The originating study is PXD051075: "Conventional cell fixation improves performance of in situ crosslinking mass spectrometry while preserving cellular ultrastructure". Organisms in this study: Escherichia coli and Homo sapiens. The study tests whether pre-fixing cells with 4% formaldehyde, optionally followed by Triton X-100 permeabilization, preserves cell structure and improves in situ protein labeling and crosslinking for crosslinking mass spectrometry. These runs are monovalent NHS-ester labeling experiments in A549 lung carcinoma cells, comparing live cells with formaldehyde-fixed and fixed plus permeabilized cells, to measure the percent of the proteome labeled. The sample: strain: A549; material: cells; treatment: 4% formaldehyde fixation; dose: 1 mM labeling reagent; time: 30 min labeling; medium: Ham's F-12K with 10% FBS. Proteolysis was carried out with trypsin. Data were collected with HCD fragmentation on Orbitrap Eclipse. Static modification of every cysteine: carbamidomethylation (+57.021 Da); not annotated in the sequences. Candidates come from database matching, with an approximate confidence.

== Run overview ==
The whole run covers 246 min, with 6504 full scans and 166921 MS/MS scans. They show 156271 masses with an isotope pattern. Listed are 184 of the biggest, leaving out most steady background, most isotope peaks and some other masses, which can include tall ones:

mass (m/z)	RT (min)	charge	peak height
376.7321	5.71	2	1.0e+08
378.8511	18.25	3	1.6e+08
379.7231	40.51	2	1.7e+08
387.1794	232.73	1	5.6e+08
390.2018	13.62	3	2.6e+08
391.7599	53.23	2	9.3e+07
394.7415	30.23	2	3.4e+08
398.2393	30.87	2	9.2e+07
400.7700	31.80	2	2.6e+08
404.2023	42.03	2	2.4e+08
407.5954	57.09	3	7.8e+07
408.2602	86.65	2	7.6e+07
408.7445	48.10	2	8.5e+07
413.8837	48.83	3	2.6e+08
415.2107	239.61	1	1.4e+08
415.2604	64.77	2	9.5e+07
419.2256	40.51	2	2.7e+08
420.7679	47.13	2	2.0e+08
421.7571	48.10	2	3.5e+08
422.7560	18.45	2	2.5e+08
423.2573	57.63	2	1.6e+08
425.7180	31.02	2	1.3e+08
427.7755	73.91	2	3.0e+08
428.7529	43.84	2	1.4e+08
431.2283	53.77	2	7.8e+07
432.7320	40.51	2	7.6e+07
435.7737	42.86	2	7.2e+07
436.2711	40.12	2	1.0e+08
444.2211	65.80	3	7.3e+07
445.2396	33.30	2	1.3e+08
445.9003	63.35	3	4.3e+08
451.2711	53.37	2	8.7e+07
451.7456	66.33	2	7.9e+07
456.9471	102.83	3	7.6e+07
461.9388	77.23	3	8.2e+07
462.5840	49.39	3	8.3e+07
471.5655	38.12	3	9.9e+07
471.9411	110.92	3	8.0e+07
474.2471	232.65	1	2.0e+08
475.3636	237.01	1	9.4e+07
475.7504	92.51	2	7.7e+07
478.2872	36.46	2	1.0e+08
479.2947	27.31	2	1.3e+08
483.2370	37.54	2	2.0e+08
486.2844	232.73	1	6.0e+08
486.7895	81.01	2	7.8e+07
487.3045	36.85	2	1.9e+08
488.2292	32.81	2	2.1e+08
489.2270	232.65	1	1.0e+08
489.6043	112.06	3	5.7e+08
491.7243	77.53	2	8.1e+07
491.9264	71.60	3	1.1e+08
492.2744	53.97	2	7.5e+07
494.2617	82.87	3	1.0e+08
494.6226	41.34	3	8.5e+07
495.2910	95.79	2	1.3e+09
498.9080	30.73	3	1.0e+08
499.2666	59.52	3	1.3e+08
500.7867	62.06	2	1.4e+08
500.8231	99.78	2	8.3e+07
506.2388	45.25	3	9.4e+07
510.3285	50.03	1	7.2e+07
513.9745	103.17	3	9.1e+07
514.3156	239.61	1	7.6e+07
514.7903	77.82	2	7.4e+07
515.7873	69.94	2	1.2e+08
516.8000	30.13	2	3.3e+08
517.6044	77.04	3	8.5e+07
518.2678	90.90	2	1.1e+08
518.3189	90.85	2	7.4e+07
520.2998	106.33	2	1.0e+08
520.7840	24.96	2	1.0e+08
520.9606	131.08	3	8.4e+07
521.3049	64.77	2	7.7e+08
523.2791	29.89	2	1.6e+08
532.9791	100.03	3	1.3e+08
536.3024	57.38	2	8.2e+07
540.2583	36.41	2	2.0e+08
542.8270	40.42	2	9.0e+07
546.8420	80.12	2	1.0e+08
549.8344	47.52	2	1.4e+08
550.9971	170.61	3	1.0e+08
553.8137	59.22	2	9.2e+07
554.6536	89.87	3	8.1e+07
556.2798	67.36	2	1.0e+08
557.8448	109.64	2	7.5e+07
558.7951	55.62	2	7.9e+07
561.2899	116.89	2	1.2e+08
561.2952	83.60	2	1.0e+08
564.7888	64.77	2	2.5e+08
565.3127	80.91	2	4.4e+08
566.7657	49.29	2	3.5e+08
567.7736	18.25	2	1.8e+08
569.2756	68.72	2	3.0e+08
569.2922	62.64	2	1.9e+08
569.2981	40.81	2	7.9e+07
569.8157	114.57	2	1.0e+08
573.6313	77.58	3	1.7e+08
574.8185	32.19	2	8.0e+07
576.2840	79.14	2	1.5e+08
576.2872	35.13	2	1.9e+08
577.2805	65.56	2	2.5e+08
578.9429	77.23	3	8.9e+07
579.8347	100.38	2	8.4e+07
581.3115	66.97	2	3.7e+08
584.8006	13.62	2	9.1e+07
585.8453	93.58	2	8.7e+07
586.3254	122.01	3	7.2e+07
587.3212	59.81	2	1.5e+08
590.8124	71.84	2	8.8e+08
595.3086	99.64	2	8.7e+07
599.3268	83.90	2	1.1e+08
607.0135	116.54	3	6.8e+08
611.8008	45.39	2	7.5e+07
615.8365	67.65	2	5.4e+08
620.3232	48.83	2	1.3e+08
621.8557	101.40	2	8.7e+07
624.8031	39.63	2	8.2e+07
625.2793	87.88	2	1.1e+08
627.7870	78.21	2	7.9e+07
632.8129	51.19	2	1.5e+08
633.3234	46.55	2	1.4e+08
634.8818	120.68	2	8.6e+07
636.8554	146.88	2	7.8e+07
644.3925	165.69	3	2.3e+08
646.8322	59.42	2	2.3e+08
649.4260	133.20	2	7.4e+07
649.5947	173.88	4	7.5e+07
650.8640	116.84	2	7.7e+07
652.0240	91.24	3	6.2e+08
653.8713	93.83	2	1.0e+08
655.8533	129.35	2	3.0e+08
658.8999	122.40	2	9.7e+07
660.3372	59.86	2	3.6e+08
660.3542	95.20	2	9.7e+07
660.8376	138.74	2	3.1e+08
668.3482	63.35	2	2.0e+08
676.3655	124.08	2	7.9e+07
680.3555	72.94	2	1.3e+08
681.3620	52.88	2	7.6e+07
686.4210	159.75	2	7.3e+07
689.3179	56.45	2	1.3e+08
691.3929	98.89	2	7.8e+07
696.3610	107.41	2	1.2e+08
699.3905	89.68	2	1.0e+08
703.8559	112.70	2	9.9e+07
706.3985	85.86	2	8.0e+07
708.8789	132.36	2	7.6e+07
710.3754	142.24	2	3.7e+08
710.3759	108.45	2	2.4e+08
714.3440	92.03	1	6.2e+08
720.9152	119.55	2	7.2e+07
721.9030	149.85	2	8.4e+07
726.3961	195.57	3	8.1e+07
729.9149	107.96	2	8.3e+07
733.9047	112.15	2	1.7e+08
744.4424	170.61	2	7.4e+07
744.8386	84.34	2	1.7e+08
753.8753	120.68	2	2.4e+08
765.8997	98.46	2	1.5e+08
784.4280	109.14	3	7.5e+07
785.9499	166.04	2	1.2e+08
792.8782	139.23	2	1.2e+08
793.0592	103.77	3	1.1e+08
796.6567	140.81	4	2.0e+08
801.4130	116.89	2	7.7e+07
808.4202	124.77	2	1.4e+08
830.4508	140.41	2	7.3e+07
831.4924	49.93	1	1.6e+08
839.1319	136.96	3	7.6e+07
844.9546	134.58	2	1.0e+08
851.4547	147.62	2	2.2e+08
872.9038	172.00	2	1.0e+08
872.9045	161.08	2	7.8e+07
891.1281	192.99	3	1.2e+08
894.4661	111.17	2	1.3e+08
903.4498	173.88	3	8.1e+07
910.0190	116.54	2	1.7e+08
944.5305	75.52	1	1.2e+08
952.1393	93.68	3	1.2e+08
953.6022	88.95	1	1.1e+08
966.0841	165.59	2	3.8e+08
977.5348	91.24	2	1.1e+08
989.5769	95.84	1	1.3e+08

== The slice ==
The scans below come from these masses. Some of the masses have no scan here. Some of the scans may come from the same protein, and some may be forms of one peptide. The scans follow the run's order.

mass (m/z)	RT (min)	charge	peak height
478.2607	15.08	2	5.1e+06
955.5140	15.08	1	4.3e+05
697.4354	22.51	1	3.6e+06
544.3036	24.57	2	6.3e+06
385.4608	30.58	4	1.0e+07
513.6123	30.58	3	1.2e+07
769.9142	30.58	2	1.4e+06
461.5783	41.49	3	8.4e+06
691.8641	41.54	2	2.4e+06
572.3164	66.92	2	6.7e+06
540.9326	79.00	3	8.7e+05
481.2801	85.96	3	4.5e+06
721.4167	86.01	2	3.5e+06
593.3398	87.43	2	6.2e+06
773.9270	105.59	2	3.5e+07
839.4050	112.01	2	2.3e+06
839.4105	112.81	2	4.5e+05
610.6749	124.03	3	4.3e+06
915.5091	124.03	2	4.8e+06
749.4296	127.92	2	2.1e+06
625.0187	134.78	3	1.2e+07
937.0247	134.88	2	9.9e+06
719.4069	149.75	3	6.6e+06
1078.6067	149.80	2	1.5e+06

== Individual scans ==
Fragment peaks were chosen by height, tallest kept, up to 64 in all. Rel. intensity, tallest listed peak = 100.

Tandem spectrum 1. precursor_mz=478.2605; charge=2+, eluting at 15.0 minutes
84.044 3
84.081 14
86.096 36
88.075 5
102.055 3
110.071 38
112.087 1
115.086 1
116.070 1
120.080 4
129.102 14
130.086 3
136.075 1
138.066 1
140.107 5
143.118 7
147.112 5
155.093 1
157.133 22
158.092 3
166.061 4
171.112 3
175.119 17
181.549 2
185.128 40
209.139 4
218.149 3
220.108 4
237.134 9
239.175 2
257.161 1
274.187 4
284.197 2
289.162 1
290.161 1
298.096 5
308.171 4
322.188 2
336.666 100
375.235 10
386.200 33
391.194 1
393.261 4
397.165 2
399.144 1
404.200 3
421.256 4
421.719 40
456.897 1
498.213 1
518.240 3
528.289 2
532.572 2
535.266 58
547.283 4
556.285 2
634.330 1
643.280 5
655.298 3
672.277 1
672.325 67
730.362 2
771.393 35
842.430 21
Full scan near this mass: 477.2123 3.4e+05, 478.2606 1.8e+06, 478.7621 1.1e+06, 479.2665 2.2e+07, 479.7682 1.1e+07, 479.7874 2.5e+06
Best candidate: IAVHCTVR (very strong, 99%)
From: Large ribosomal subunit protein uL5 (RPL11, P62913)
Ion assignments: y5^2 at 336.67, y5 at 672.33, y4 at 535.27, y7^2 at 421.72, b2 at 185.13, immonium H at 110.07, immonium L/I at 86.10, y6 at 771.39, y6^2 at 386.20, a2 at 157.13, y7 at 842.43, y1 at 175.12, y3 at 375.24, int. VH at 237.13, int. AV-CO at 143.12, int. HC at 298.10, int. AVH at 308.17, int. VH-CO at 209.14, a4 at 393.26, b4 at 421.26, y2 at 274.19, y4-NH3 at 518.24, y1-NH3 at 158.09, y5-NH3 at 655.30, int. AV at 171.11, int. VHC at 397.17, b3 at 284.20, immonium R-NH3 at 112.09, y2-NH3 at 257.16, int. VHCT at 498.21, int. HCT at 399.14

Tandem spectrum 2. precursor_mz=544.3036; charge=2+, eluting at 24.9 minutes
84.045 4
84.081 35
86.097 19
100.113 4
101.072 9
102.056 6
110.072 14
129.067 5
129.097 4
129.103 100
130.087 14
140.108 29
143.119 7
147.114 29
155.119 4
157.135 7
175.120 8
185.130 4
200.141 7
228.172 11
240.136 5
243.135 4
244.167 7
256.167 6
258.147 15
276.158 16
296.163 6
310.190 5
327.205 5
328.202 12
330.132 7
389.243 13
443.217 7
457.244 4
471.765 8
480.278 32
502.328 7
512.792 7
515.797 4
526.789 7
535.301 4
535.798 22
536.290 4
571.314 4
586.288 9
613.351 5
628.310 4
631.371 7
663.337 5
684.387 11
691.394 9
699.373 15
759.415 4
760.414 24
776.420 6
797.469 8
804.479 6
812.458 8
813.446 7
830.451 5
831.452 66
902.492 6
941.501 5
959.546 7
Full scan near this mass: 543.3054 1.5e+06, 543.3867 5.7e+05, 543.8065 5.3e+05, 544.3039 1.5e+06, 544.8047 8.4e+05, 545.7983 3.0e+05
Best candidate: GAKAEEILEK (very strong, 99%)
From: Large ribosomal subunit protein uL5 (RPL11, P62913)
Ion assignments: y1-H2O at 129.10, y7 at 831.45, immonium K-NH3 at 84.08, y8^2 at 480.28, y1 at 147.11, y6 at 760.41, prec-NH3^2 at 535.80, immonium L/I at 86.10, y2 at 276.16, y2-H2O at 258.15, b7 at 699.37, y1-NH3 at 130.09, y3 at 389.24, b4 at 328.20, a2 at 101.07, b6 at 586.29, y8-NH3^2 at 471.77, b8 at 812.46, y5 at 631.37, y8 at 959.55, int. AEE at 330.13, int. AEEI at 443.22, y4 at 502.33, int. AK at 200.14, y7-H2O at 813.45, immonium E at 102.06, b3-NH3 at 240.14, b4-H2O at 310.19, b2 at 129.07, b9 at 941.50, immonium E-H2O at 84.05, b5 at 457.24, prec-H2O^2 at 535.30, y9^2 at 515.80, int. EI at 243.14

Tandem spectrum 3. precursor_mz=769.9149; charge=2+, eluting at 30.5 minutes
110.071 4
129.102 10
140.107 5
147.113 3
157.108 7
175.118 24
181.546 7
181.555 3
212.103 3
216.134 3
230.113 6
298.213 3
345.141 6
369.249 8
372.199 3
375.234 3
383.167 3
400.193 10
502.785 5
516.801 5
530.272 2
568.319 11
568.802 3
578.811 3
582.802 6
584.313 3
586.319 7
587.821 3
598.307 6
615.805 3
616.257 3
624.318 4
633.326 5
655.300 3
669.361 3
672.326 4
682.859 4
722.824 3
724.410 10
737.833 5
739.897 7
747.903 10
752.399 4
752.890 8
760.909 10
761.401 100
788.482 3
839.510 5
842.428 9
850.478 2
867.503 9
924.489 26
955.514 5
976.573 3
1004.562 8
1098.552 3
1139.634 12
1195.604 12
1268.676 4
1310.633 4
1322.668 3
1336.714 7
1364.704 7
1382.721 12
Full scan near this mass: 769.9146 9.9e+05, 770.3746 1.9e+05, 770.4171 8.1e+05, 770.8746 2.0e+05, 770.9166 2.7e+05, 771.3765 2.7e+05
Compared with scan 1, this peptide measures about 583.31 Da heavier. The peaks in common include scan 1's y1, y3, y5 and y7. Moved by the same mass: that scan's b3 to 867.50 (b7 here), b4 to 1004.56 (b8 here).
Best candidate: RNEK(+56.03)IAVHCTVR (strong, 90%)
From: Large ribosomal subunit protein uL5 (RPL11, P62913)
Ion assignments: prec-NH3^2 at 761.40, y1 at 175.12, y11 at 1382.72, y9 at 1139.63, b3 at 400.19, prec-H2O^2 at 760.91, b7 at 867.50, y7 at 842.43, int. K(+56.03)IA at 369.25, b8 at 1004.56, y1-H2O at 157.11, b11 at 1364.70, a11 at 1336.71, b9^2 at 582.80, b8^2 at 502.79, b10^2 at 633.33, a7 at 839.51, y8 at 955.51, y5 at 672.33, immonium H at 110.07, b11^2 at 682.86, y10 at 1268.68, b10-H2O^2 at 624.32, b4 at 584.31, a3 at 372.20, int. K(+56.03)I at 298.21, y5-NH3 at 655.30, y3 at 375.23, b3-NH3 at 383.17, a8 at 976.57, b7-NH3 at 850.48

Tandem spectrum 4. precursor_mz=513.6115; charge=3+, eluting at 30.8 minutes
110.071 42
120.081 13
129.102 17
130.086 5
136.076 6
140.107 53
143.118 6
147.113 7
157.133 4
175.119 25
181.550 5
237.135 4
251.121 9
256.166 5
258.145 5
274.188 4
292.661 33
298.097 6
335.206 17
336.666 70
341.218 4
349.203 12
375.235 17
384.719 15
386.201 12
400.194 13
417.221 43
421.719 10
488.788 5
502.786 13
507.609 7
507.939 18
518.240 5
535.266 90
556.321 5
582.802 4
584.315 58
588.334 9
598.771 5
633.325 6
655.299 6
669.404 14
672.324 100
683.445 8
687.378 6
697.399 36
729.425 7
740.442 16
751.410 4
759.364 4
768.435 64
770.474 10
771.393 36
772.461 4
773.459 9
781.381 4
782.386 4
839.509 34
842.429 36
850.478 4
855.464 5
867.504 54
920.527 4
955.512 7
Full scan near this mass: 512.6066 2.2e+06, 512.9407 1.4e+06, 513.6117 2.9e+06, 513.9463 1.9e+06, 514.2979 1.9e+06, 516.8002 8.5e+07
Same neutral mass as scan 3, in a different charge state and at about the same time. Recurring here: that scan's b8^2, b9^2, b10^2, y1, y3, y5, y7 and y8.
Best candidate: RNEK(+56.03)IAVHCTVR (strong, 90%)
From: Large ribosomal subunit protein uL5 (RPL11, P62913)
Ion assignments: y5 at 672.32, y4 at 535.27, y5^2 at 336.67, b6 at 768.44, b4 at 584.32, b7 at 867.50, immonium H at 110.07, y6 at 771.39, y7 at 842.43, b5 at 697.40, a7 at 839.51, b4^2 at 292.66, y1 at 175.12, prec-NH3^3 at 507.94, y3 at 375.24, a6 at 740.44, b6^2 at 384.72, a5 at 669.40, b3 at 400.19, b8^2 at 502.79, y6^2 at 386.20, b5^2 at 349.20, y7^2 at 421.72, y8 at 955.51, prec-H2O^3 at 507.61, b10^2 at 633.33, y5-NH3 at 655.30, int. HC at 298.10, y4-NH3 at 518.24, a4 at 556.32, int. VH at 237.14, b9^2 at 582.80, b6-NH3 at 751.41, b7-NH3 at 850.48, y2 at 274.19

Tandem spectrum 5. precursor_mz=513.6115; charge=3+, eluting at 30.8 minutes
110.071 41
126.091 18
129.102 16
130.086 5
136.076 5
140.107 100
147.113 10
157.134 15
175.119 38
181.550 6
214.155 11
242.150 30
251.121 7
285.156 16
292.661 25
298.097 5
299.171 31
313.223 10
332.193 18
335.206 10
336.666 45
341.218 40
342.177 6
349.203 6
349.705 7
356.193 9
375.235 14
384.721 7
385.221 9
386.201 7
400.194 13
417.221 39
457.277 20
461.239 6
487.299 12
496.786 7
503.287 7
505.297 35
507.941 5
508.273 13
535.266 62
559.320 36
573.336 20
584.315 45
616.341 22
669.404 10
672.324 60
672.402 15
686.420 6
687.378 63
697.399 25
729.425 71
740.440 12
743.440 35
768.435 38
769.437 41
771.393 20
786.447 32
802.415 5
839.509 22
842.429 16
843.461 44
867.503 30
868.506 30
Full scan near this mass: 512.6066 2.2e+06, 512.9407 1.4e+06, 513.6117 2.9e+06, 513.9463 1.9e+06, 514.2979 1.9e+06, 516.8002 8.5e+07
The same precursor as scan 4 and at about the same time. Shared peaks include that scan's y1, y3, y4, y5, y5^2, y6, y6^2 and y7.
Best candidate: RNEK(+56.03)IAVHCTVR (strong, 90%)
From: Large ribosomal subunit protein uL5 (RPL11, P62913)
Ion assignments: y4 at 535.27, y5 at 672.32, b4 at 584.32, y5^2 at 336.67, immonium H at 110.07, b6 at 768.44, y1 at 175.12, b7 M+1 at 868.51, b7 at 867.50, b5 at 697.40, b4^2 at 292.66, a7 at 839.51, y6 at 771.39, y7 at 842.43, y3 at 375.24, b3 at 400.19, a6 at 740.44, a5 at 669.40, b6^2 at 384.72, y6^2 at 386.20, b5^2 at 349.20, prec-NH3^3 at 507.94

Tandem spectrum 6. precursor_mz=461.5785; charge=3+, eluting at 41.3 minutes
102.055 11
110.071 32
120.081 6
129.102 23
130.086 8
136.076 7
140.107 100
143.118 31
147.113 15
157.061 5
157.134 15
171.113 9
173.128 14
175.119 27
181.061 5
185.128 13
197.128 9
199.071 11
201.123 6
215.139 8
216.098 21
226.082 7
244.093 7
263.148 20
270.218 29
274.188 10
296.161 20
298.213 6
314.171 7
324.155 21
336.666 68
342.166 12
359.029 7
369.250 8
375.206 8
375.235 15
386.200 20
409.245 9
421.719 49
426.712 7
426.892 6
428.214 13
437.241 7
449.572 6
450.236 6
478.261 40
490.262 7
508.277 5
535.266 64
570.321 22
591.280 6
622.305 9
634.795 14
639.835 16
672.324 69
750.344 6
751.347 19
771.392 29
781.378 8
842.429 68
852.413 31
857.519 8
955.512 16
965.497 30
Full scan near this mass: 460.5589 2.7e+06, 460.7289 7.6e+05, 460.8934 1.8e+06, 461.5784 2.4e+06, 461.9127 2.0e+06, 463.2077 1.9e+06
Relative to scan 4, this peptide measures about 156.10 Da lighter. The peaks in common include scan 4's y4, y5, y5^2, y6, y6^2, y7, y7^2 and y8. Shifted by that mass: scan 4's b3 to 244.09 (b2 here), b4 to 428.21 (b3 here).
Best candidate: NEK(+56.03)IAVHCTVR (strong, 90%)
From: Large ribosomal subunit protein uL5 (RPL11, P62913)
Ion assignments: y5 at 672.32, y5^2 at 336.67, y7 at 842.43, y4 at 535.27, y7^2 at 421.72, y8^2 at 478.26, immonium H at 110.07, int. AV-CO at 143.12, int. K(+56.03)I-CO at 270.22, y6 at 771.39, y1 at 175.12, y9^2 at 570.32, a2 at 216.10, int. EK(+56.03)-H2O at 296.16, y6^2 at 386.20, y8 at 955.51, y3 at 375.24, int. IA-CO at 157.13, int. TV-CO at 173.13, int. IA at 185.13, b3 at 428.21, immonium E at 102.06, y2 at 274.19, int. AV at 171.11, int. K(+56.03)IA at 369.25, int. EK(+56.03) at 314.17, b2-H2O at 226.08, b2 at 244.09, int. K(+56.03)I at 298.21, int. TV at 201.12

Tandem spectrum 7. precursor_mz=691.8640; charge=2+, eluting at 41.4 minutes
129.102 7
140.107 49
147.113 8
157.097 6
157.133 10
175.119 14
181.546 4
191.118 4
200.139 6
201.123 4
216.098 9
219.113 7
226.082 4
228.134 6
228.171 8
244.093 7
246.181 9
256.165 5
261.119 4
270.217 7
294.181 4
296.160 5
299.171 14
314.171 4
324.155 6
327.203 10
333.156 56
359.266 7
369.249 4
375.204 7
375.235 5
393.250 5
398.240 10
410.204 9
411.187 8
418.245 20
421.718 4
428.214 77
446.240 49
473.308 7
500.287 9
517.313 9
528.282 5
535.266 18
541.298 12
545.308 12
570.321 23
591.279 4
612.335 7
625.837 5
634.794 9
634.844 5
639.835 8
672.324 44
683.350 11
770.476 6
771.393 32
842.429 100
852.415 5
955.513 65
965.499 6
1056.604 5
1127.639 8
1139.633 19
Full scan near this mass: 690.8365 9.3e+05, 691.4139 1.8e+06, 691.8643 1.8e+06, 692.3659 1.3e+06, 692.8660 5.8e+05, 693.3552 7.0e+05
Same neutral mass as scan 6, at another charge and at about the same time. Shared peaks include that scan's y3, y4, y5, y6, y7, y7^2, y8 and y9^2.
Best candidate: NEK(+56.03)IAVHCTVR (strong, 90%)
From: Large ribosomal subunit protein uL5 (RPL11, P62913)
Ion assignments: y7 at 842.43, b3 at 428.21, y8 at 955.51, y5 at 672.32, y6 at 771.39, y9^2 at 570.32, y9 at 1139.63, y4 at 535.27, y1 at 175.12, b4 at 541.30, prec-NH3^2 at 683.35, b3-H2O at 410.20, a2 at 216.10, b3-NH3 at 411.19, b5 at 612.34, b2 at 244.09, y10-H2O^2 at 625.84, y3 at 375.24, int. EK(+56.03)-H2O at 296.16, y10^2 at 634.84, int. K(+56.03)IA at 369.25, y7^2 at 421.72, b2-H2O at 226.08, int. TV at 201.12, int. EK(+56.03) at 314.17

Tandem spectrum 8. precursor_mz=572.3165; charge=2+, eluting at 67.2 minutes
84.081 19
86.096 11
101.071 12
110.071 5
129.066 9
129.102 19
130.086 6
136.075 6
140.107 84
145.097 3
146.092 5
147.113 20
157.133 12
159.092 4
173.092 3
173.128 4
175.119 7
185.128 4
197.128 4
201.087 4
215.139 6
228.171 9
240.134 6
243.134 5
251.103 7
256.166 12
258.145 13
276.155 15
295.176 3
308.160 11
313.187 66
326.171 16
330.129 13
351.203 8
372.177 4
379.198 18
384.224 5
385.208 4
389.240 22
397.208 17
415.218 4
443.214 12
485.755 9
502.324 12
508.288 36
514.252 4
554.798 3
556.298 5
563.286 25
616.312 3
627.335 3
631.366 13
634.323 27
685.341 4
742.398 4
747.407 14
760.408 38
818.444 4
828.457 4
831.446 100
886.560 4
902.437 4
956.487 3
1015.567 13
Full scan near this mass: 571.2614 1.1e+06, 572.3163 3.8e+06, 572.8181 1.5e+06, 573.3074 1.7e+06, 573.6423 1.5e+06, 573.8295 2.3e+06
Relative to scan 2, the neutral mass is about 56.03 Da heavier. The peaks in common include that scan's b2, y1, y2, y3, y4, y5, y6 and y7. Shifted by that mass, divided by the ion's charge: scan 2's b4 to 384.22, y8 to 1015.57, y8^2 to 508.29.
Best candidate: GAK(+56.03)AEEILEK (strong, 90%)
From: Large ribosomal subunit protein uL5 (RPL11, P62913)
Ion assignments: y7 at 831.45, b3 at 313.19, y6 at 760.41, y8^2 at 508.29, y3 at 389.24, y1 at 147.11, immonium K-NH3 at 84.08, y1-H2O at 129.10, y2 at 276.16, y5 at 631.37, y2-H2O at 258.15, int. AEE at 330.13, y8 at 1015.57, a2 at 101.07, int. AEEI at 443.21, y4 at 502.32, int. AK(+56.03) at 256.17, immonium L/I at 86.10, b2 at 129.07, int. AK(+56.03)-CO at 228.17, y1-NH3 at 130.09, int. EI-CO at 215.14, int. EI at 243.13, b4 at 384.22, int. AE at 201.09, int. EEI at 372.18, int. K(+56.03)AEE at 514.25, y6-H2O at 742.40, int. K(+56.03)AE at 385.21, int. AE-CO at 173.09, b3-H2O at 295.18

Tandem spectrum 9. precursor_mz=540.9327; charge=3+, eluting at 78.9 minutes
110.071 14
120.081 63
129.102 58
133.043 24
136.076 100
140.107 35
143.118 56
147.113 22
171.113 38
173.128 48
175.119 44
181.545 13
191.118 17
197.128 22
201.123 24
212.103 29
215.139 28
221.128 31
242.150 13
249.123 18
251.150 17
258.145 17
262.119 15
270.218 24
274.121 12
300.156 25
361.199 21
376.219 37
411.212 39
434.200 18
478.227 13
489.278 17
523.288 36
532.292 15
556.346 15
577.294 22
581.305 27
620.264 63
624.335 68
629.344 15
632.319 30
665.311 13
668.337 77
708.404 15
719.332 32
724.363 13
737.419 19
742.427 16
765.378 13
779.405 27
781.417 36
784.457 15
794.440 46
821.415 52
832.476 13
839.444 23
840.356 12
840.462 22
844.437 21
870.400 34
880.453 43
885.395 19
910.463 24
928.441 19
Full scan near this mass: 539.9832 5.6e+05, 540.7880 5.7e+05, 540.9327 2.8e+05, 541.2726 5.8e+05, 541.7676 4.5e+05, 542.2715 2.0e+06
Best candidate: KLCLNICVGESGDR (strong, 90%)
From: Large ribosomal subunit protein uL5 (RPL11, P62913)
Ion assignments: y6 at 620.26, y1 at 175.12, y7 at 719.33, immonium C(cam) at 133.04, y4 at 434.20, b6 at 742.43, b5 at 629.34
Likely interfering peptide: YKVCNYGLTFTQK (3+), giving y1 at 147.11, y3 at 376.22, y4 at 523.29, y5 at 624.34, b5 at 665.31, y6 at 737.42, y7 at 794.44, b7 at 885.40

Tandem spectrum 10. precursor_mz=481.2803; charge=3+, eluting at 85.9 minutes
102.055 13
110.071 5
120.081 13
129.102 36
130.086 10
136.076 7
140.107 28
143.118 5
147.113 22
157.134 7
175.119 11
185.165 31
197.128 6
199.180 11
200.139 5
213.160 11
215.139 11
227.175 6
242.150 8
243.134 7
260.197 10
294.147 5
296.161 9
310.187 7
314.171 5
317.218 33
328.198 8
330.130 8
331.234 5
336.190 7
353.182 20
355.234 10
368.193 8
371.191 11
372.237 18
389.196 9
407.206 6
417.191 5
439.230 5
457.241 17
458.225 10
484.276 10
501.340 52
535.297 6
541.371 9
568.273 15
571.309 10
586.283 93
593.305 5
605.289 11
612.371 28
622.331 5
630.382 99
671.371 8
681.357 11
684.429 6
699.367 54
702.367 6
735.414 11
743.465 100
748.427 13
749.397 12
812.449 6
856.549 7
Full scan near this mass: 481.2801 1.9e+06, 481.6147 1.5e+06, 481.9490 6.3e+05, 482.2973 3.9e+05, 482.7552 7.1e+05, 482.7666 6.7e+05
Relative to scan 2, this peptide measures about 354.23 Da heavier. The peaks in common include that scan's b4, b5, b6, b7, b8 and y1. Shifted by that mass: that scan's y2 to 630.38 (y5 here), y3 to 743.47 (y6 here), y4 to 856.55 (y7 here).
Best candidate: GAKAEEILEK(+56.03)GLK (strong, 90%)
From: Large ribosomal subunit protein uL5 (RPL11, P62913)
Ion assignments: y6 at 743.47, y5 at 630.38, b6 at 586.28, b7 at 699.37, y4 at 501.34, y1-H2O at 129.10, y3 at 317.22, y5-H2O at 612.37, y1 at 147.11, int. EK(+56.03)G-H2O at 353.18, y6^2 at 372.24, b5 at 457.24, b6-H2O at 568.27, b3-H2O^2 at 120.08, immonium E at 102.06, int. IL-CO at 199.18, int. EK(+56.03)G at 371.19, int. EI-CO at 215.14, b7-H2O at 681.36, y2 at 260.20, y1-NH3 at 130.09, int. LEK(+56.03)G at 484.28, int. K(+56.03)GL at 355.23, int. KAEE at 458.23, int. EK(+56.03)-H2O at 296.16, int. K(+56.03)G at 242.15, b4 at 328.20, int. AEE at 330.13, a7 at 671.37, y7 at 856.55, b4-H2O at 310.19, int. EI at 243.13, int. IL at 227.18, b8 at 812.45, b5-H2O at 439.23, int. EK(+56.03) at 314.17, int. AK at 200.14

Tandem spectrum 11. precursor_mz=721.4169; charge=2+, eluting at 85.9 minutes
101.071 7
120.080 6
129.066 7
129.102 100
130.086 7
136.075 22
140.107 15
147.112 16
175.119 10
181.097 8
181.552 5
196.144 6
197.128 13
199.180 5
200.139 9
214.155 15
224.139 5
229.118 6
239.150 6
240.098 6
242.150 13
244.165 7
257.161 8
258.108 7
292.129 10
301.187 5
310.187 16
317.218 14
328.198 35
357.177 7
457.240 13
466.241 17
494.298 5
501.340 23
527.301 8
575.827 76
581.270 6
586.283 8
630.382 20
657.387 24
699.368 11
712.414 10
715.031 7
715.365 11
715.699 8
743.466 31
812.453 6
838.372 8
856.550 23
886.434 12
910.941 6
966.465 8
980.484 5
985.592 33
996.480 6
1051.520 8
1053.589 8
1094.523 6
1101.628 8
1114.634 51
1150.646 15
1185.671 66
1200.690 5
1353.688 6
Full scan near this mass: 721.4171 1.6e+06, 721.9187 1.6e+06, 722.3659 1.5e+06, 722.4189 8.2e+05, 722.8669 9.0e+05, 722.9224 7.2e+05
Same neutral mass as scan 10, at another charge and at about the same time. The peaks in common include scan 10's b7, b8, y1, y3, y4, y5, y6 and y7.
Best candidate: GAKAEEILEK(+56.03)GLK (strong, 90%)
From: Large ribosomal subunit protein uL5 (RPL11, P62913)
Ion assignments: y1-H2O at 129.10, y10 at 1185.67, y9 at 1114.63, b4 at 328.20, y8 at 985.59, y6 at 743.47, y11^2 at 657.39, y4 at 501.34, y7 at 856.55, y5 at 630.38, y1 at 147.11, b4-H2O at 310.19, int. K(+56.03)G-CO at 214.16, y3 at 317.22, int. K(+56.03)G at 242.15, b5 at 457.24, b7 at 699.37, prec-H2O^2 at 712.41, int. AK at 200.14, b6 at 586.28, b3 at 257.16, y1-NH3 at 130.09, b2 at 129.07, a2 at 101.07, b3-H2O at 239.15, b8 at 812.45

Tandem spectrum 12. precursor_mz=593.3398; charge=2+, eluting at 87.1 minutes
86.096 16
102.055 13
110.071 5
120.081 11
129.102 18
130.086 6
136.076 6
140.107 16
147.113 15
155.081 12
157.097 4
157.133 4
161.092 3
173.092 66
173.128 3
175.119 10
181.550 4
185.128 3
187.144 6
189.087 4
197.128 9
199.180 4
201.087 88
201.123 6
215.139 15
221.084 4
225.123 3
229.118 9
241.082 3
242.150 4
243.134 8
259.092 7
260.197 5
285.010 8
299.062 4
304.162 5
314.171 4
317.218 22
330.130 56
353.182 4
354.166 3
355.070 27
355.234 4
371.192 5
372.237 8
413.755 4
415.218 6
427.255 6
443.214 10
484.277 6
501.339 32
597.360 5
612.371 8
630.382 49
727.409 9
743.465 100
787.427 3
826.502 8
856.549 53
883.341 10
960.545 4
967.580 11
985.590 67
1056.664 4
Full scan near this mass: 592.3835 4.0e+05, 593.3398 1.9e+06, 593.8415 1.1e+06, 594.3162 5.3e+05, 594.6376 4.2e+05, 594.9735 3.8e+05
Relative to scan 10, the neutral mass is about 256.15 Da lighter. Shared peaks include scan 10's y1, y2, y3, y4, y5, y6, y6^2 and y7. Shifted by that mass: scan 10's b5 to 201.09 (b2 here), b6 to 330.13 (b3 here), b7 to 443.21 (b4 here).
Best candidate: AEEILEK(+56.03)GLK (strong, 90%)
From: Large ribosomal subunit protein uL5 (RPL11, P62913)
Ion assignments: y6 at 743.47, b2 at 201.09, y8 at 985.59, a2 at 173.09, b3 at 330.13, y7 at 856.55, y5 at 630.38, y4 at 501.34, y3 at 317.22, y1-H2O at 129.10, immonium L/I at 86.10, y1 at 147.11, int. EI-CO at 215.14, immonium E at 102.06, y8-H2O at 967.58, b4 at 443.21, y6^2 at 372.24, int. EI at 243.13, y5-H2O at 612.37, int. EE at 259.09, a4 at 415.22, y1-NH3 at 130.09, int. LEK(+56.03)G at 484.28, int. LEK(+56.03) at 427.26, y2 at 260.20, int. EK(+56.03)G at 371.19, int. K(+56.03)G at 242.15, int. EK(+56.03)G-H2O at 353.18, int. EK(+56.03) at 314.17, int. K(+56.03)GL at 355.23, int. EE-H2O at 241.08, int. EI-H2O at 225.12

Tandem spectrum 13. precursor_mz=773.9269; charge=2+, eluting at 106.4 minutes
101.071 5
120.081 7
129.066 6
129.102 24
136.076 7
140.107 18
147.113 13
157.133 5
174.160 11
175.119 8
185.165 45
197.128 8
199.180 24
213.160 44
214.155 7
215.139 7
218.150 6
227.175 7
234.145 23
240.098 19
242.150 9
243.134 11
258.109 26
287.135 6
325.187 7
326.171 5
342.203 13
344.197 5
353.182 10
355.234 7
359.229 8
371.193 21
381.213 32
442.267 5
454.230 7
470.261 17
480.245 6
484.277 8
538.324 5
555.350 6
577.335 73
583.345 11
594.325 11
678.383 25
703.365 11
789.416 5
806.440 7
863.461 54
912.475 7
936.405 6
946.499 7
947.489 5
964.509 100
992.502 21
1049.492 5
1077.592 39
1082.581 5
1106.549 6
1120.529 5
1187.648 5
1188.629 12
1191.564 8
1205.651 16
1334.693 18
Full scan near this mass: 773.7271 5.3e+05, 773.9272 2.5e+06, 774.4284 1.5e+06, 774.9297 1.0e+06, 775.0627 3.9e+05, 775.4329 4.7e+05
Best candidate: VLEQLTGQTPVFSK (very strong, 99%)
From: Large ribosomal subunit protein uL5 (RPL11, P62913)
Ion assignments: y9 at 964.51, y5 at 577.34, y8 at 863.46, a2 at 185.17, b2 at 213.16, y10 at 1077.59, y3 at 381.21, int. EQ at 258.11, y6 at 678.38, y1-H2O at 129.10, y2 at 234.15, int. LEQ at 371.19, int. EQ-H2O at 240.10, y12 at 1334.69, b4 at 470.26, y11 at 1205.65, b3 at 342.20, y1 at 147.11, y11-NH3 at 1188.63, y11-H2O^2 at 594.33, b5 at 583.35, int. LE at 243.13, int. LEQ-H2O at 353.18, int. QL at 242.15, int. PV at 197.13, int. LEQL at 484.28, y9-H2O at 946.50, y7 at 806.44, int. LT at 215.14, immonium F at 120.08, int. QL-CO at 214.16, a5 at 555.35, int. TGQ at 287.14, int. PVF at 344.20, y9-NH3 at 947.49, y7-NH3 at 789.42, y11-H2O at 1187.65, immonium Q at 101.07, a4 at 442.27

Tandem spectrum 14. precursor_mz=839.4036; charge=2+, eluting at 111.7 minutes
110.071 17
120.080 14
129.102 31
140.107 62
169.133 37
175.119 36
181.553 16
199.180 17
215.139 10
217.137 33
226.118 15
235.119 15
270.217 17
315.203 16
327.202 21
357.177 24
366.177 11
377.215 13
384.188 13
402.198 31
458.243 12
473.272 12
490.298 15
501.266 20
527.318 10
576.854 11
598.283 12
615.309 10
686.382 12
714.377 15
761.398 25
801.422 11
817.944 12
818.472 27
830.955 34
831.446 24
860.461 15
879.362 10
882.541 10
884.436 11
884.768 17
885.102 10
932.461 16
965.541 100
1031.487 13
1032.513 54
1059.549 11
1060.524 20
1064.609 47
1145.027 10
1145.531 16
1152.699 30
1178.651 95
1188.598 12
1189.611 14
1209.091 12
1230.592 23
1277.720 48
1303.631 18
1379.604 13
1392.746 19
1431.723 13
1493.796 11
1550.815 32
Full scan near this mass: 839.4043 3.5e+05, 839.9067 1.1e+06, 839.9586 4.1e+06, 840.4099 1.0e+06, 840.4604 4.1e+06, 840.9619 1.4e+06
Best candidate: no reliable match

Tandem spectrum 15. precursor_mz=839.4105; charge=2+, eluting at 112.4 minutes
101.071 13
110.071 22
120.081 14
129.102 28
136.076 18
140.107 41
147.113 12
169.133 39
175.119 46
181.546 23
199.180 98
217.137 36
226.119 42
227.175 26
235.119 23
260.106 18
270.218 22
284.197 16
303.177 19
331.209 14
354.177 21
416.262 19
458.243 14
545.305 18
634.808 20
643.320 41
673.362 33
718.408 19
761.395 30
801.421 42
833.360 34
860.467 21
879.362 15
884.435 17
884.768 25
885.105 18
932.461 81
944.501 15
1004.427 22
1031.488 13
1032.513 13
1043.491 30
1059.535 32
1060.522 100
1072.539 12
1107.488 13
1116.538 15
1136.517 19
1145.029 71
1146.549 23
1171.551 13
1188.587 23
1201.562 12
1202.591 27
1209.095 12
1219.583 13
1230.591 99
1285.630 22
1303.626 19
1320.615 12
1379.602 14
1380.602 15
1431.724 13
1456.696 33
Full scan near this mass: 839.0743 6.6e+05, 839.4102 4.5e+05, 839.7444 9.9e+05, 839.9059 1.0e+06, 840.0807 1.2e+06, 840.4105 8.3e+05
Best candidate: K(+56.03)LCLNICVGESGDR with an M+1 precursor (weak, 40%)
From: Large ribosomal subunit protein uL5 (RPL11, P62913), if the peptide is right
Ion assignments: y1 at 175.12, a2 at 270.22, y8 at 879.36, y12 M+1 at 1380.60, y12 at 1379.60, b3 at 458.24, y11 at 1219.58, y11-H2O at 1201.56

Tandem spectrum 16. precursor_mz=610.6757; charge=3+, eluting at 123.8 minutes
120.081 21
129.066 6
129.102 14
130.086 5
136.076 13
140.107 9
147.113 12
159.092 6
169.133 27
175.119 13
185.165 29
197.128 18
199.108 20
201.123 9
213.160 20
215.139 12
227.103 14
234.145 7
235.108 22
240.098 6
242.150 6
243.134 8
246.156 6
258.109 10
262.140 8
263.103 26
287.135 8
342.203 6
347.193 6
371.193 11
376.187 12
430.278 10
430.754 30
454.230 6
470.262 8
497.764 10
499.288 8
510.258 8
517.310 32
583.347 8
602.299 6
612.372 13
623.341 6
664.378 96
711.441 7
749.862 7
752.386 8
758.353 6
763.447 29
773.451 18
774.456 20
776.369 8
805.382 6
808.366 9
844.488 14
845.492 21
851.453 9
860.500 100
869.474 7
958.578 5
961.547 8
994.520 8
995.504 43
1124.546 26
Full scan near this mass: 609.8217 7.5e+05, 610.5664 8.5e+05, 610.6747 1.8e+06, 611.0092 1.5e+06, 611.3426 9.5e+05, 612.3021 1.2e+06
Against scan 13, the neutral mass is about 283.17 Da heavier. Recurring here: scan 13's b2, b3, b4 and b5. Shifted by that mass: that scan's y1 to 430.28 (y3 here), y2 to 517.31 (y4 here), y3 to 664.38 (y5 here), y5 to 860.50 (y7 here), y6 to 961.55 (y8 here).
Best candidate: VLEQLTGQTPVFSK(+56.03)AR (strong, 90%)
From: Large ribosomal subunit protein uL5 (RPL11, P62913)
Ion assignments: y7 at 860.50, y5 at 664.38, y4 at 517.31, y7^2 at 430.75, a2 at 185.17, y6 at 763.45, int. PV-CO at 169.13, int. FS at 235.11, immonium F at 120.08, b2 at 213.16, int. TP at 199.11, int. PV at 197.13, y1 at 175.12, int. LT at 215.14, int. LEQ at 371.19, int. EQ at 258.11, y3 at 430.28, int. TGQ at 287.14, int. LE at 243.13, b5 at 583.35, b4 at 470.26, y8 at 961.55, b8 at 869.47, int. EQ-H2O at 240.10, int. QL at 242.15, b3 at 342.20, y2 at 246.16

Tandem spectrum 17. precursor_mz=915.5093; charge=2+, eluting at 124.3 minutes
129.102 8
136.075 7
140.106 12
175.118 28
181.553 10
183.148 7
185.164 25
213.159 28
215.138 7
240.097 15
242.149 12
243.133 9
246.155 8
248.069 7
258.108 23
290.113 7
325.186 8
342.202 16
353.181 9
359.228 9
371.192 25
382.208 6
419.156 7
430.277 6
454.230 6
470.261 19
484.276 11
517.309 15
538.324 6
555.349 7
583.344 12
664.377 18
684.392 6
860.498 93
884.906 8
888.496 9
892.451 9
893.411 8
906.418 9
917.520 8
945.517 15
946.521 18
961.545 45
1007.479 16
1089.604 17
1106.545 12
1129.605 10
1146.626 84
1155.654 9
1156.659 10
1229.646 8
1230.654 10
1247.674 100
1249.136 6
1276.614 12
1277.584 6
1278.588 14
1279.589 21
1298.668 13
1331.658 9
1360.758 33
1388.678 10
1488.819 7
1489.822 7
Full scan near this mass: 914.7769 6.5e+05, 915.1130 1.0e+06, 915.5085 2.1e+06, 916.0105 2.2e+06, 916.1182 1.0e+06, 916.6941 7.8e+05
Same neutral mass as scan 16, in a different charge state. Recurring here: scan 16's b5, y1, y2, y3, y4, y5, y7 and y8.
Best candidate: VLEQLTGQTPVFSK(+56.03)AR (strong, 90%)
From: Large ribosomal subunit protein uL5 (RPL11, P62913)
Ion assignments: y11 at 1247.67, y7 at 860.50, y10 at 1146.63, y8 at 961.55, y12 at 1360.76, b2 at 213.16, y1 at 175.12, a2 at 185.16, int. LEQ at 371.19, int. EQ at 258.11, b4 at 470.26, y5 at 664.38, y9 at 1089.60, b3 at 342.20, y4 at 517.31, int. EQ-H2O at 240.10, int. QL at 242.15, b5 at 583.34, int. LEQL at 484.28, y11-NH3 at 1230.65, y10-NH3 at 1129.61, int. LEQ-H2O at 353.18, int. LE at 243.13, y2 at 246.16, a5 at 555.35, int. LT at 215.14, y13 M+1 at 1489.82, y13 at 1488.82, b6 at 684.39, y3 at 430.28

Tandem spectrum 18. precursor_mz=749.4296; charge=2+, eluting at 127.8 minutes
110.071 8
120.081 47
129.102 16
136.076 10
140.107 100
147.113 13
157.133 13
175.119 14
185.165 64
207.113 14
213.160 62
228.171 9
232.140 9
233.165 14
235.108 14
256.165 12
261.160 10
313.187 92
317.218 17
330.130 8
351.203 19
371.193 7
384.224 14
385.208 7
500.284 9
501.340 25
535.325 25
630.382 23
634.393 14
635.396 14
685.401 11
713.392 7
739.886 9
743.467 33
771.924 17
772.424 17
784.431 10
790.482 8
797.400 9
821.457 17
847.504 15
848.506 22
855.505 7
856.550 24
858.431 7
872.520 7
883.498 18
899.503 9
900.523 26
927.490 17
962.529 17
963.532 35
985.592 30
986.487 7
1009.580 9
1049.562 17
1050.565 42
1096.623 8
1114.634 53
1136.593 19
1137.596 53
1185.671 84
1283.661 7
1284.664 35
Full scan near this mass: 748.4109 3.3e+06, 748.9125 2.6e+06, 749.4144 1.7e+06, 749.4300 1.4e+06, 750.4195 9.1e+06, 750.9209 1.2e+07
Relative to scan 11, the neutral mass is about 56.03 Da heavier. Recurring here: that scan's y3, y4, y5, y6, y7, y8, y9 and y10. Shifted by that mass, divided by the ion's charge: that scan's b3 to 313.19, b4 to 384.22, y11^2 to 685.40.
Best candidate: GAK(+56.03)AEEILEK(+56.03)GLK (strong, 90%)
From: Large ribosomal subunit protein uL5 (RPL11, P62913)
Ion assignments: b3 at 313.19, y10 at 1185.67, y9 at 1114.63, y6 at 743.47, y8 at 985.59, y4 at 501.34, y7 at 856.55, y5 at 630.38, y3 at 317.22, y1-H2O at 129.10, b4 at 384.22, y1 at 147.11, y11^2 at 685.40, int. AEE at 330.13, y9-H2O at 1096.62, int. EK(+56.03)G at 371.19, int. K(+56.03)AE at 385.21

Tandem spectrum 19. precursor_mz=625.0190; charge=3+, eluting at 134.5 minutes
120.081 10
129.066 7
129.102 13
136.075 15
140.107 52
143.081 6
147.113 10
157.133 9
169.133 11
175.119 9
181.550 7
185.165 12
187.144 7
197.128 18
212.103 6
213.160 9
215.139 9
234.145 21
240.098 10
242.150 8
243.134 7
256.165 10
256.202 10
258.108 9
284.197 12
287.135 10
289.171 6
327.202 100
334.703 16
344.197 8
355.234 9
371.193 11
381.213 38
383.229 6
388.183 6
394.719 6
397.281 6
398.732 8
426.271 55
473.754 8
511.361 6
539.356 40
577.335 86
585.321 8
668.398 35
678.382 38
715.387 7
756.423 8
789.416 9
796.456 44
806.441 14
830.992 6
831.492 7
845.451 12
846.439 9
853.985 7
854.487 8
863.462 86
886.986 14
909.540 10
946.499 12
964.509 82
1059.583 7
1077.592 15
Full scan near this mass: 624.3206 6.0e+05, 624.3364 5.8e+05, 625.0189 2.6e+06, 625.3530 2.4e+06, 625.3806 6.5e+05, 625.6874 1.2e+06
Against scan 13, this peptide measures about 326.20 Da heavier. Shared peaks include that scan's y2, y3, y5, y6, y7, y8, y9 and y10. Moved by the same mass: that scan's b2 to 539.36 (b5 here), b3 to 668.40 (b6 here), b4 to 796.46 (b7 here), b5 to 909.54 (b8 here).
Best candidate: AAK(+56.03)VLEQLTGQTPVFSK (strong, 90%)
From: Large ribosomal subunit protein uL5 (RPL11, P62913)
Ion assignments: b3 at 327.20, y5 at 577.34, y8 at 863.46, y9 at 964.51, b4 at 426.27, b7 at 796.46, b5 at 539.36, y3 at 381.21, y6 at 678.38, b6 at 668.40, y2 at 234.15, int. PV at 197.13, b6^2 at 334.70, y10 at 1077.59, y7 at 806.44, y1-H2O at 129.10, int. VL-CO at 185.17, int. K(+56.03)V at 284.20, y9-H2O at 946.50, y8-H2O at 845.45, int. PV-CO at 169.13, int. LEQ at 371.19, b8 at 909.54, y1 at 147.11, immonium F at 120.08, int. TGQ at 287.14, int. AK(+56.03) at 256.17, int. EQ-H2O at 240.10, int. K(+56.03)V-CO at 256.20, int. AK(+56.03)V at 355.23, int. EQ at 258.11, int. VL at 213.16, int. LT at 215.14, y7-NH3 at 789.42, y8-NH3 at 846.44, y9-H2O^2 at 473.75, int. QL at 242.15, b7^2 at 398.73, int. PVF at 344.20, y13-H2O^2 at 715.39, int. LT-CO at 187.14, int. LE at 243.13, y10-H2O at 1059.58, a5 at 511.36, b2 at 143.08, int. K(+56.03)VL at 397.28, y5^2 at 289.17, y7-H2O^2 at 394.72, int. TGQT at 388.18

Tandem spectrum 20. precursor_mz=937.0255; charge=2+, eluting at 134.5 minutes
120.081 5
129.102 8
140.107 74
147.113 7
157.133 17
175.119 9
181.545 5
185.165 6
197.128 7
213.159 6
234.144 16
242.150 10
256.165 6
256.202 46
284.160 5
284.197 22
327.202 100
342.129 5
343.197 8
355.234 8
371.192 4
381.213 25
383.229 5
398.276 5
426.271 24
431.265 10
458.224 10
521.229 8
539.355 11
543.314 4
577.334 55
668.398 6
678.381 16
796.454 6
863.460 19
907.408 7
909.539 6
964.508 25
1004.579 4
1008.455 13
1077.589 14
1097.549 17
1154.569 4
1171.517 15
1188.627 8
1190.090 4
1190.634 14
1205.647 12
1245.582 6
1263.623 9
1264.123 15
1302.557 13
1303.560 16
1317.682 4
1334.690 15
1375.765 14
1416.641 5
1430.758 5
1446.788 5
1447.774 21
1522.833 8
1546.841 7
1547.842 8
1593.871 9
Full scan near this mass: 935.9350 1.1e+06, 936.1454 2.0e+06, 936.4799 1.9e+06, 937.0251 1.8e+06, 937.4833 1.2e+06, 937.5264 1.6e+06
Same neutral mass as scan 19, at another charge and at about the same time. Shared peaks include that scan's y1, y2, y3, y5, y6, y8, y9 and y10.
Best candidate: AAK(+56.03)VLEQLTGQTPVFSK (strong, 90%)
From: Large ribosomal subunit protein uL5 (RPL11, P62913)
Ion assignments: b3 at 327.20, y5 at 577.33, int. K(+56.03)V-CO at 256.20, y9 at 964.51, y3 at 381.21, b4 at 426.27, int. K(+56.03)V at 284.20, y13 at 1447.77, y8 at 863.46, y6 at 678.38, y2 at 234.14, y12 at 1334.69, b13-H2O at 1375.77, y10 at 1077.59, y11 at 1205.65, b5 at 539.36, int. QL at 242.15, y14 M+1 at 1547.84, y1-H2O at 129.10, y11-NH3 at 1188.63, int. QLT at 343.20, int. AK(+56.03)V at 355.23, y1 at 147.11, int. PV at 197.13, y14 at 1546.84, b6 at 668.40, int. VL at 213.16, b8 at 909.54, int. VL-CO at 185.17, int. AK(+56.03) at 256.17, b7 at 796.45, immonium F at 120.08, a4 at 398.28, y13-NH3 at 1430.76, int. LEQ at 371.19

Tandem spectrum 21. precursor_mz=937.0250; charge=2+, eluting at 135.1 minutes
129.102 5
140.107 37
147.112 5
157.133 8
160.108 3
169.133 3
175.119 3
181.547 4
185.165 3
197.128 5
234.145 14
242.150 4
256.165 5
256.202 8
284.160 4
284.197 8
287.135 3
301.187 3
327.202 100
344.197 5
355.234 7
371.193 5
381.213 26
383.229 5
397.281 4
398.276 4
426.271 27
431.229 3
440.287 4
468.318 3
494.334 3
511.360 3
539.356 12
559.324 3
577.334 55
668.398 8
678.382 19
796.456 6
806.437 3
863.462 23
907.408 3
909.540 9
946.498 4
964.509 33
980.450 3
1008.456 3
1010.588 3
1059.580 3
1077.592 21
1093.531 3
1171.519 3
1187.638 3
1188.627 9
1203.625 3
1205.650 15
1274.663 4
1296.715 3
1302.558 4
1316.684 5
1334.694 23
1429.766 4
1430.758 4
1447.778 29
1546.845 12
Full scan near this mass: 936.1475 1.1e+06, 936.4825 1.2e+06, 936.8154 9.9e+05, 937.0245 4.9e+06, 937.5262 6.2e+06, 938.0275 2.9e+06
Same neutral mass as scan 19, in a different charge state. Shared peaks include scan 19's y2, y3, y5, y6, y7, y8, y9 and y10.
Best candidate: AAK(+56.03)VLEQLTGQTPVFSK (strong, 90%)
From: Large ribosomal subunit protein uL5 (RPL11, P62913)
Ion assignments: b3 at 327.20, y5 at 577.33, y9 at 964.51, y13 at 1447.78, b4 at 426.27, y3 at 381.21, y12 at 1334.69, y8 at 863.46, y10 at 1077.59, y6 at 678.38, y11 at 1205.65, y2 at 234.15, y14 at 1546.85, b5 at 539.36, b8 at 909.54, y11-NH3 at 1188.63, int. K(+56.03)V-CO at 256.20, int. K(+56.03)V at 284.20, b6 at 668.40, int. AK(+56.03)V at 355.23, b7 at 796.46, y1 at 147.11, int. LEQ at 371.19, y12-H2O at 1316.68, y1-H2O at 129.10, int. AK(+56.03) at 256.17, int. PVF at 344.20, int. PV at 197.13, y13-NH3 at 1430.76, int. K(+56.03)VL at 397.28, a4 at 398.28, y9-H2O at 946.50, int. QL at 242.15, y13-H2O at 1429.77, y11-H2O at 1187.64, y5-H2O at 559.32, b9 at 1010.59, y7 at 806.44, a5 at 511.36, int. PVFS at 431.23, b12 at 1296.72, int. AK(+56.03)VL at 468.32, int. TGQ at 287.14, int. PV-CO at 169.13, y10-H2O at 1059.58

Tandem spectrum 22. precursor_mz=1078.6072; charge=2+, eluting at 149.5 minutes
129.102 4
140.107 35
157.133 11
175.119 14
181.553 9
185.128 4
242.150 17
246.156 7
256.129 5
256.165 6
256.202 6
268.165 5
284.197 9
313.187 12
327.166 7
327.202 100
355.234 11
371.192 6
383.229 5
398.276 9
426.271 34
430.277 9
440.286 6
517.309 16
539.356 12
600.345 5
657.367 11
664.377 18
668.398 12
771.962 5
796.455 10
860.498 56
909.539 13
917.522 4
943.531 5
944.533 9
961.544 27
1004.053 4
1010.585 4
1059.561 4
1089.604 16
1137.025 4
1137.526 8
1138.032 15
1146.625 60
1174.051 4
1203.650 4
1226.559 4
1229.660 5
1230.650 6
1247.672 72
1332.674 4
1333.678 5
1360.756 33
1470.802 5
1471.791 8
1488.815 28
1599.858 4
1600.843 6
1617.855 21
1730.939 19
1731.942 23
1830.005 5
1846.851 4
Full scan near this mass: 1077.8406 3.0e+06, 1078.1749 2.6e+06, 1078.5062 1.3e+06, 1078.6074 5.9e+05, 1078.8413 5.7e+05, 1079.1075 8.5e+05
Relative to scan 20, the neutral mass is about 283.16 Da heavier. Recurring here: that scan's b3, b4, b5, b6, b7 and b8. Shifted by that mass: scan 20's y1 to 430.28 (y3 here), y2 to 517.31 (y4 here), y3 to 664.38 (y5 here), y5 to 860.50 (y7 here), y6 to 961.54 (y8 here).
Best candidate: AAK(+56.03)VLEQLTGQTPVFSK(+56.03)AR (strong, 90%)
From: Large ribosomal subunit protein uL5 (RPL11, P62913)
Ion assignments: b3 at 327.20, y11 at 1247.67, y10 at 1146.63, y7 at 860.50, b4 at 426.27, y12 at 1360.76, y13 at 1488.82, y8 at 961.54, y15 M+1 at 1731.94, y14 at 1617.86, y15 at 1730.94, y5 at 664.38, int. QL at 242.15, y9 at 1089.60, y4 at 517.31, y1 at 175.12, b8 at 909.54, b6 at 668.40, b5 at 539.36, int. AK(+56.03)V at 355.23, b7 at 796.46, int. K(+56.03)V at 284.20, a4 at 398.28, y3 at 430.28, y13-NH3 at 1471.79, int. QTP at 327.17, y2 at 246.16, y11-NH3 at 1230.65, int. AK(+56.03) at 256.17, int. K(+56.03)V-CO at 256.20, int. LEQ at 371.19, y14-NH3 at 1600.84, y8-H2O at 943.53, y13-H2O at 1470.80, y11-H2O at 1229.66, y16 at 1830.01, b9 at 1010.59, y14-H2O at 1599.86

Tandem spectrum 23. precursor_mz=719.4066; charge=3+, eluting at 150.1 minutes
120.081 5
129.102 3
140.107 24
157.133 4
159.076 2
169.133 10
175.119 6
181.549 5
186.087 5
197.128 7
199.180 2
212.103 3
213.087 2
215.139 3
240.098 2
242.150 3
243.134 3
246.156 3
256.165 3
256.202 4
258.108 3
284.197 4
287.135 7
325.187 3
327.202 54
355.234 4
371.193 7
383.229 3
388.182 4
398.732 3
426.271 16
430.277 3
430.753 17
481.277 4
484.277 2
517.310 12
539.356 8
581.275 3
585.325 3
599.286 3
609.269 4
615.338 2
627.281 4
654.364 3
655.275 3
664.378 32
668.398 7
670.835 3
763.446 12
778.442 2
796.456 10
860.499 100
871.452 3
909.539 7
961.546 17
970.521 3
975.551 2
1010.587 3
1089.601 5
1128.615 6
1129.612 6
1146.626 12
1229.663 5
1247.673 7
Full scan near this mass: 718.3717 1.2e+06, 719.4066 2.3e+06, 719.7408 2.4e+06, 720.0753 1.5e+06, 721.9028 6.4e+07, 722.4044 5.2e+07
Same neutral mass as scan 22, in a different charge state. Shared peaks include that scan's y3, y4, y5, y7, y8, y9, y10 and y11.
Best candidate: AAK(+56.03)VLEQLTGQTPVFSK(+56.03)AR (strong, 90%)
From: Large ribosomal subunit protein uL5 (RPL11, P62913)
Ion assignments: y7 at 860.50, b3 at 327.20, y5 at 664.38, y7^2 at 430.75, y8 at 961.55, b4 at 426.27, y4 at 517.31, y6 at 763.45, y10 at 1146.63, b7 at 796.46, int. PV-CO at 169.13, b5 at 539.36, int. LEQ at 371.19, y11 at 1247.67, b6 at 668.40, b8 at 909.54, int. TGQ at 287.14, int. PV at 197.13, y1 at 175.12, y10-H2O at 1128.62, y10-H2O M+1 at 1129.61, y11-H2O at 1229.66, y9 at 1089.60, immonium F at 120.08, int. GQ at 186.09, int. K(+56.03)V at 284.20, int. K(+56.03)V-CO at 256.20, y8^2 at 481.28, int. TGQT at 388.18, int. AK(+56.03)V at 355.23, int. AK(+56.03) at 256.17, int. EQ at 258.11, int. LE at 243.13, int. LT at 215.14, y3 at 430.28, y2 at 246.16, b9 at 1010.59, b7^2 at 398.73, int. QL at 242.15, b7-H2O at 778.44, int. TG at 159.08, int. EQ-H2O at 240.10, y11-H2O^2 at 615.34, int. LEQL at 484.28

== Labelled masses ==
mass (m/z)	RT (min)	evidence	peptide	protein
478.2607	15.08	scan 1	IAVHCTVR	RPL11
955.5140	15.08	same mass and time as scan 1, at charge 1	IAVHCTVR	RPL11
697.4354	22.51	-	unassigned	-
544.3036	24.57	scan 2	GAKAEEILEK	RPL11
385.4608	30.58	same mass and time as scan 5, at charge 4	RNEK(+56.03)IAVHCTVR	RPL11
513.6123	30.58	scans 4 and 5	RNEK(+56.03)IAVHCTVR	RPL11
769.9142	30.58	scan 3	RNEK(+56.03)IAVHCTVR	RPL11
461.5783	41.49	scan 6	NEK(+56.03)IAVHCTVR	RPL11
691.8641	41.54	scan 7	NEK(+56.03)IAVHCTVR	RPL11
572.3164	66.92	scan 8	GAK(+56.03)AEEILEK	RPL11
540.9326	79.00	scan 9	KLCLNICVGESGDR	RPL11
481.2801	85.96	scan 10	GAKAEEILEK(+56.03)GLK	RPL11
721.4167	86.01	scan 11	GAKAEEILEK(+56.03)GLK	RPL11
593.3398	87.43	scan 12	AEEILEK(+56.03)GLK	RPL11
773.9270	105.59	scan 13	VLEQLTGQTPVFSK	RPL11
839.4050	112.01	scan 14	unassigned	-
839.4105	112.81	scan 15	K(+56.03)LCLNICVGESGDR with an M+1 precursor (only a guess)	RPL11, if the peptide is right
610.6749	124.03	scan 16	VLEQLTGQTPVFSK(+56.03)AR	RPL11
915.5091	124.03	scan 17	VLEQLTGQTPVFSK(+56.03)AR	RPL11
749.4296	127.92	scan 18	GAK(+56.03)AEEILEK(+56.03)GLK	RPL11
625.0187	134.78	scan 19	AAK(+56.03)VLEQLTGQTPVFSK	RPL11
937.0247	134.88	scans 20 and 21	AAK(+56.03)VLEQLTGQTPVFSK	RPL11
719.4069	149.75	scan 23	AAK(+56.03)VLEQLTGQTPVFSK(+56.03)AR	RPL11
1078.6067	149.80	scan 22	AAK(+56.03)VLEQLTGQTPVFSK(+56.03)AR	RPL11

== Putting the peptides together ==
- Scans 1, 2, 3, 4, 5, 6, 7, 8, 9, 10, 11, 12, 13, 16, 17, 18, 19, 20, 21, 22 and 23: 11 peptides of Large ribosomal subunit protein uL5 (RPL11, P62913). These scans cover residues 19-32, 36-54 and 64-88 of its 178 residues. Scan 15 may belong here too.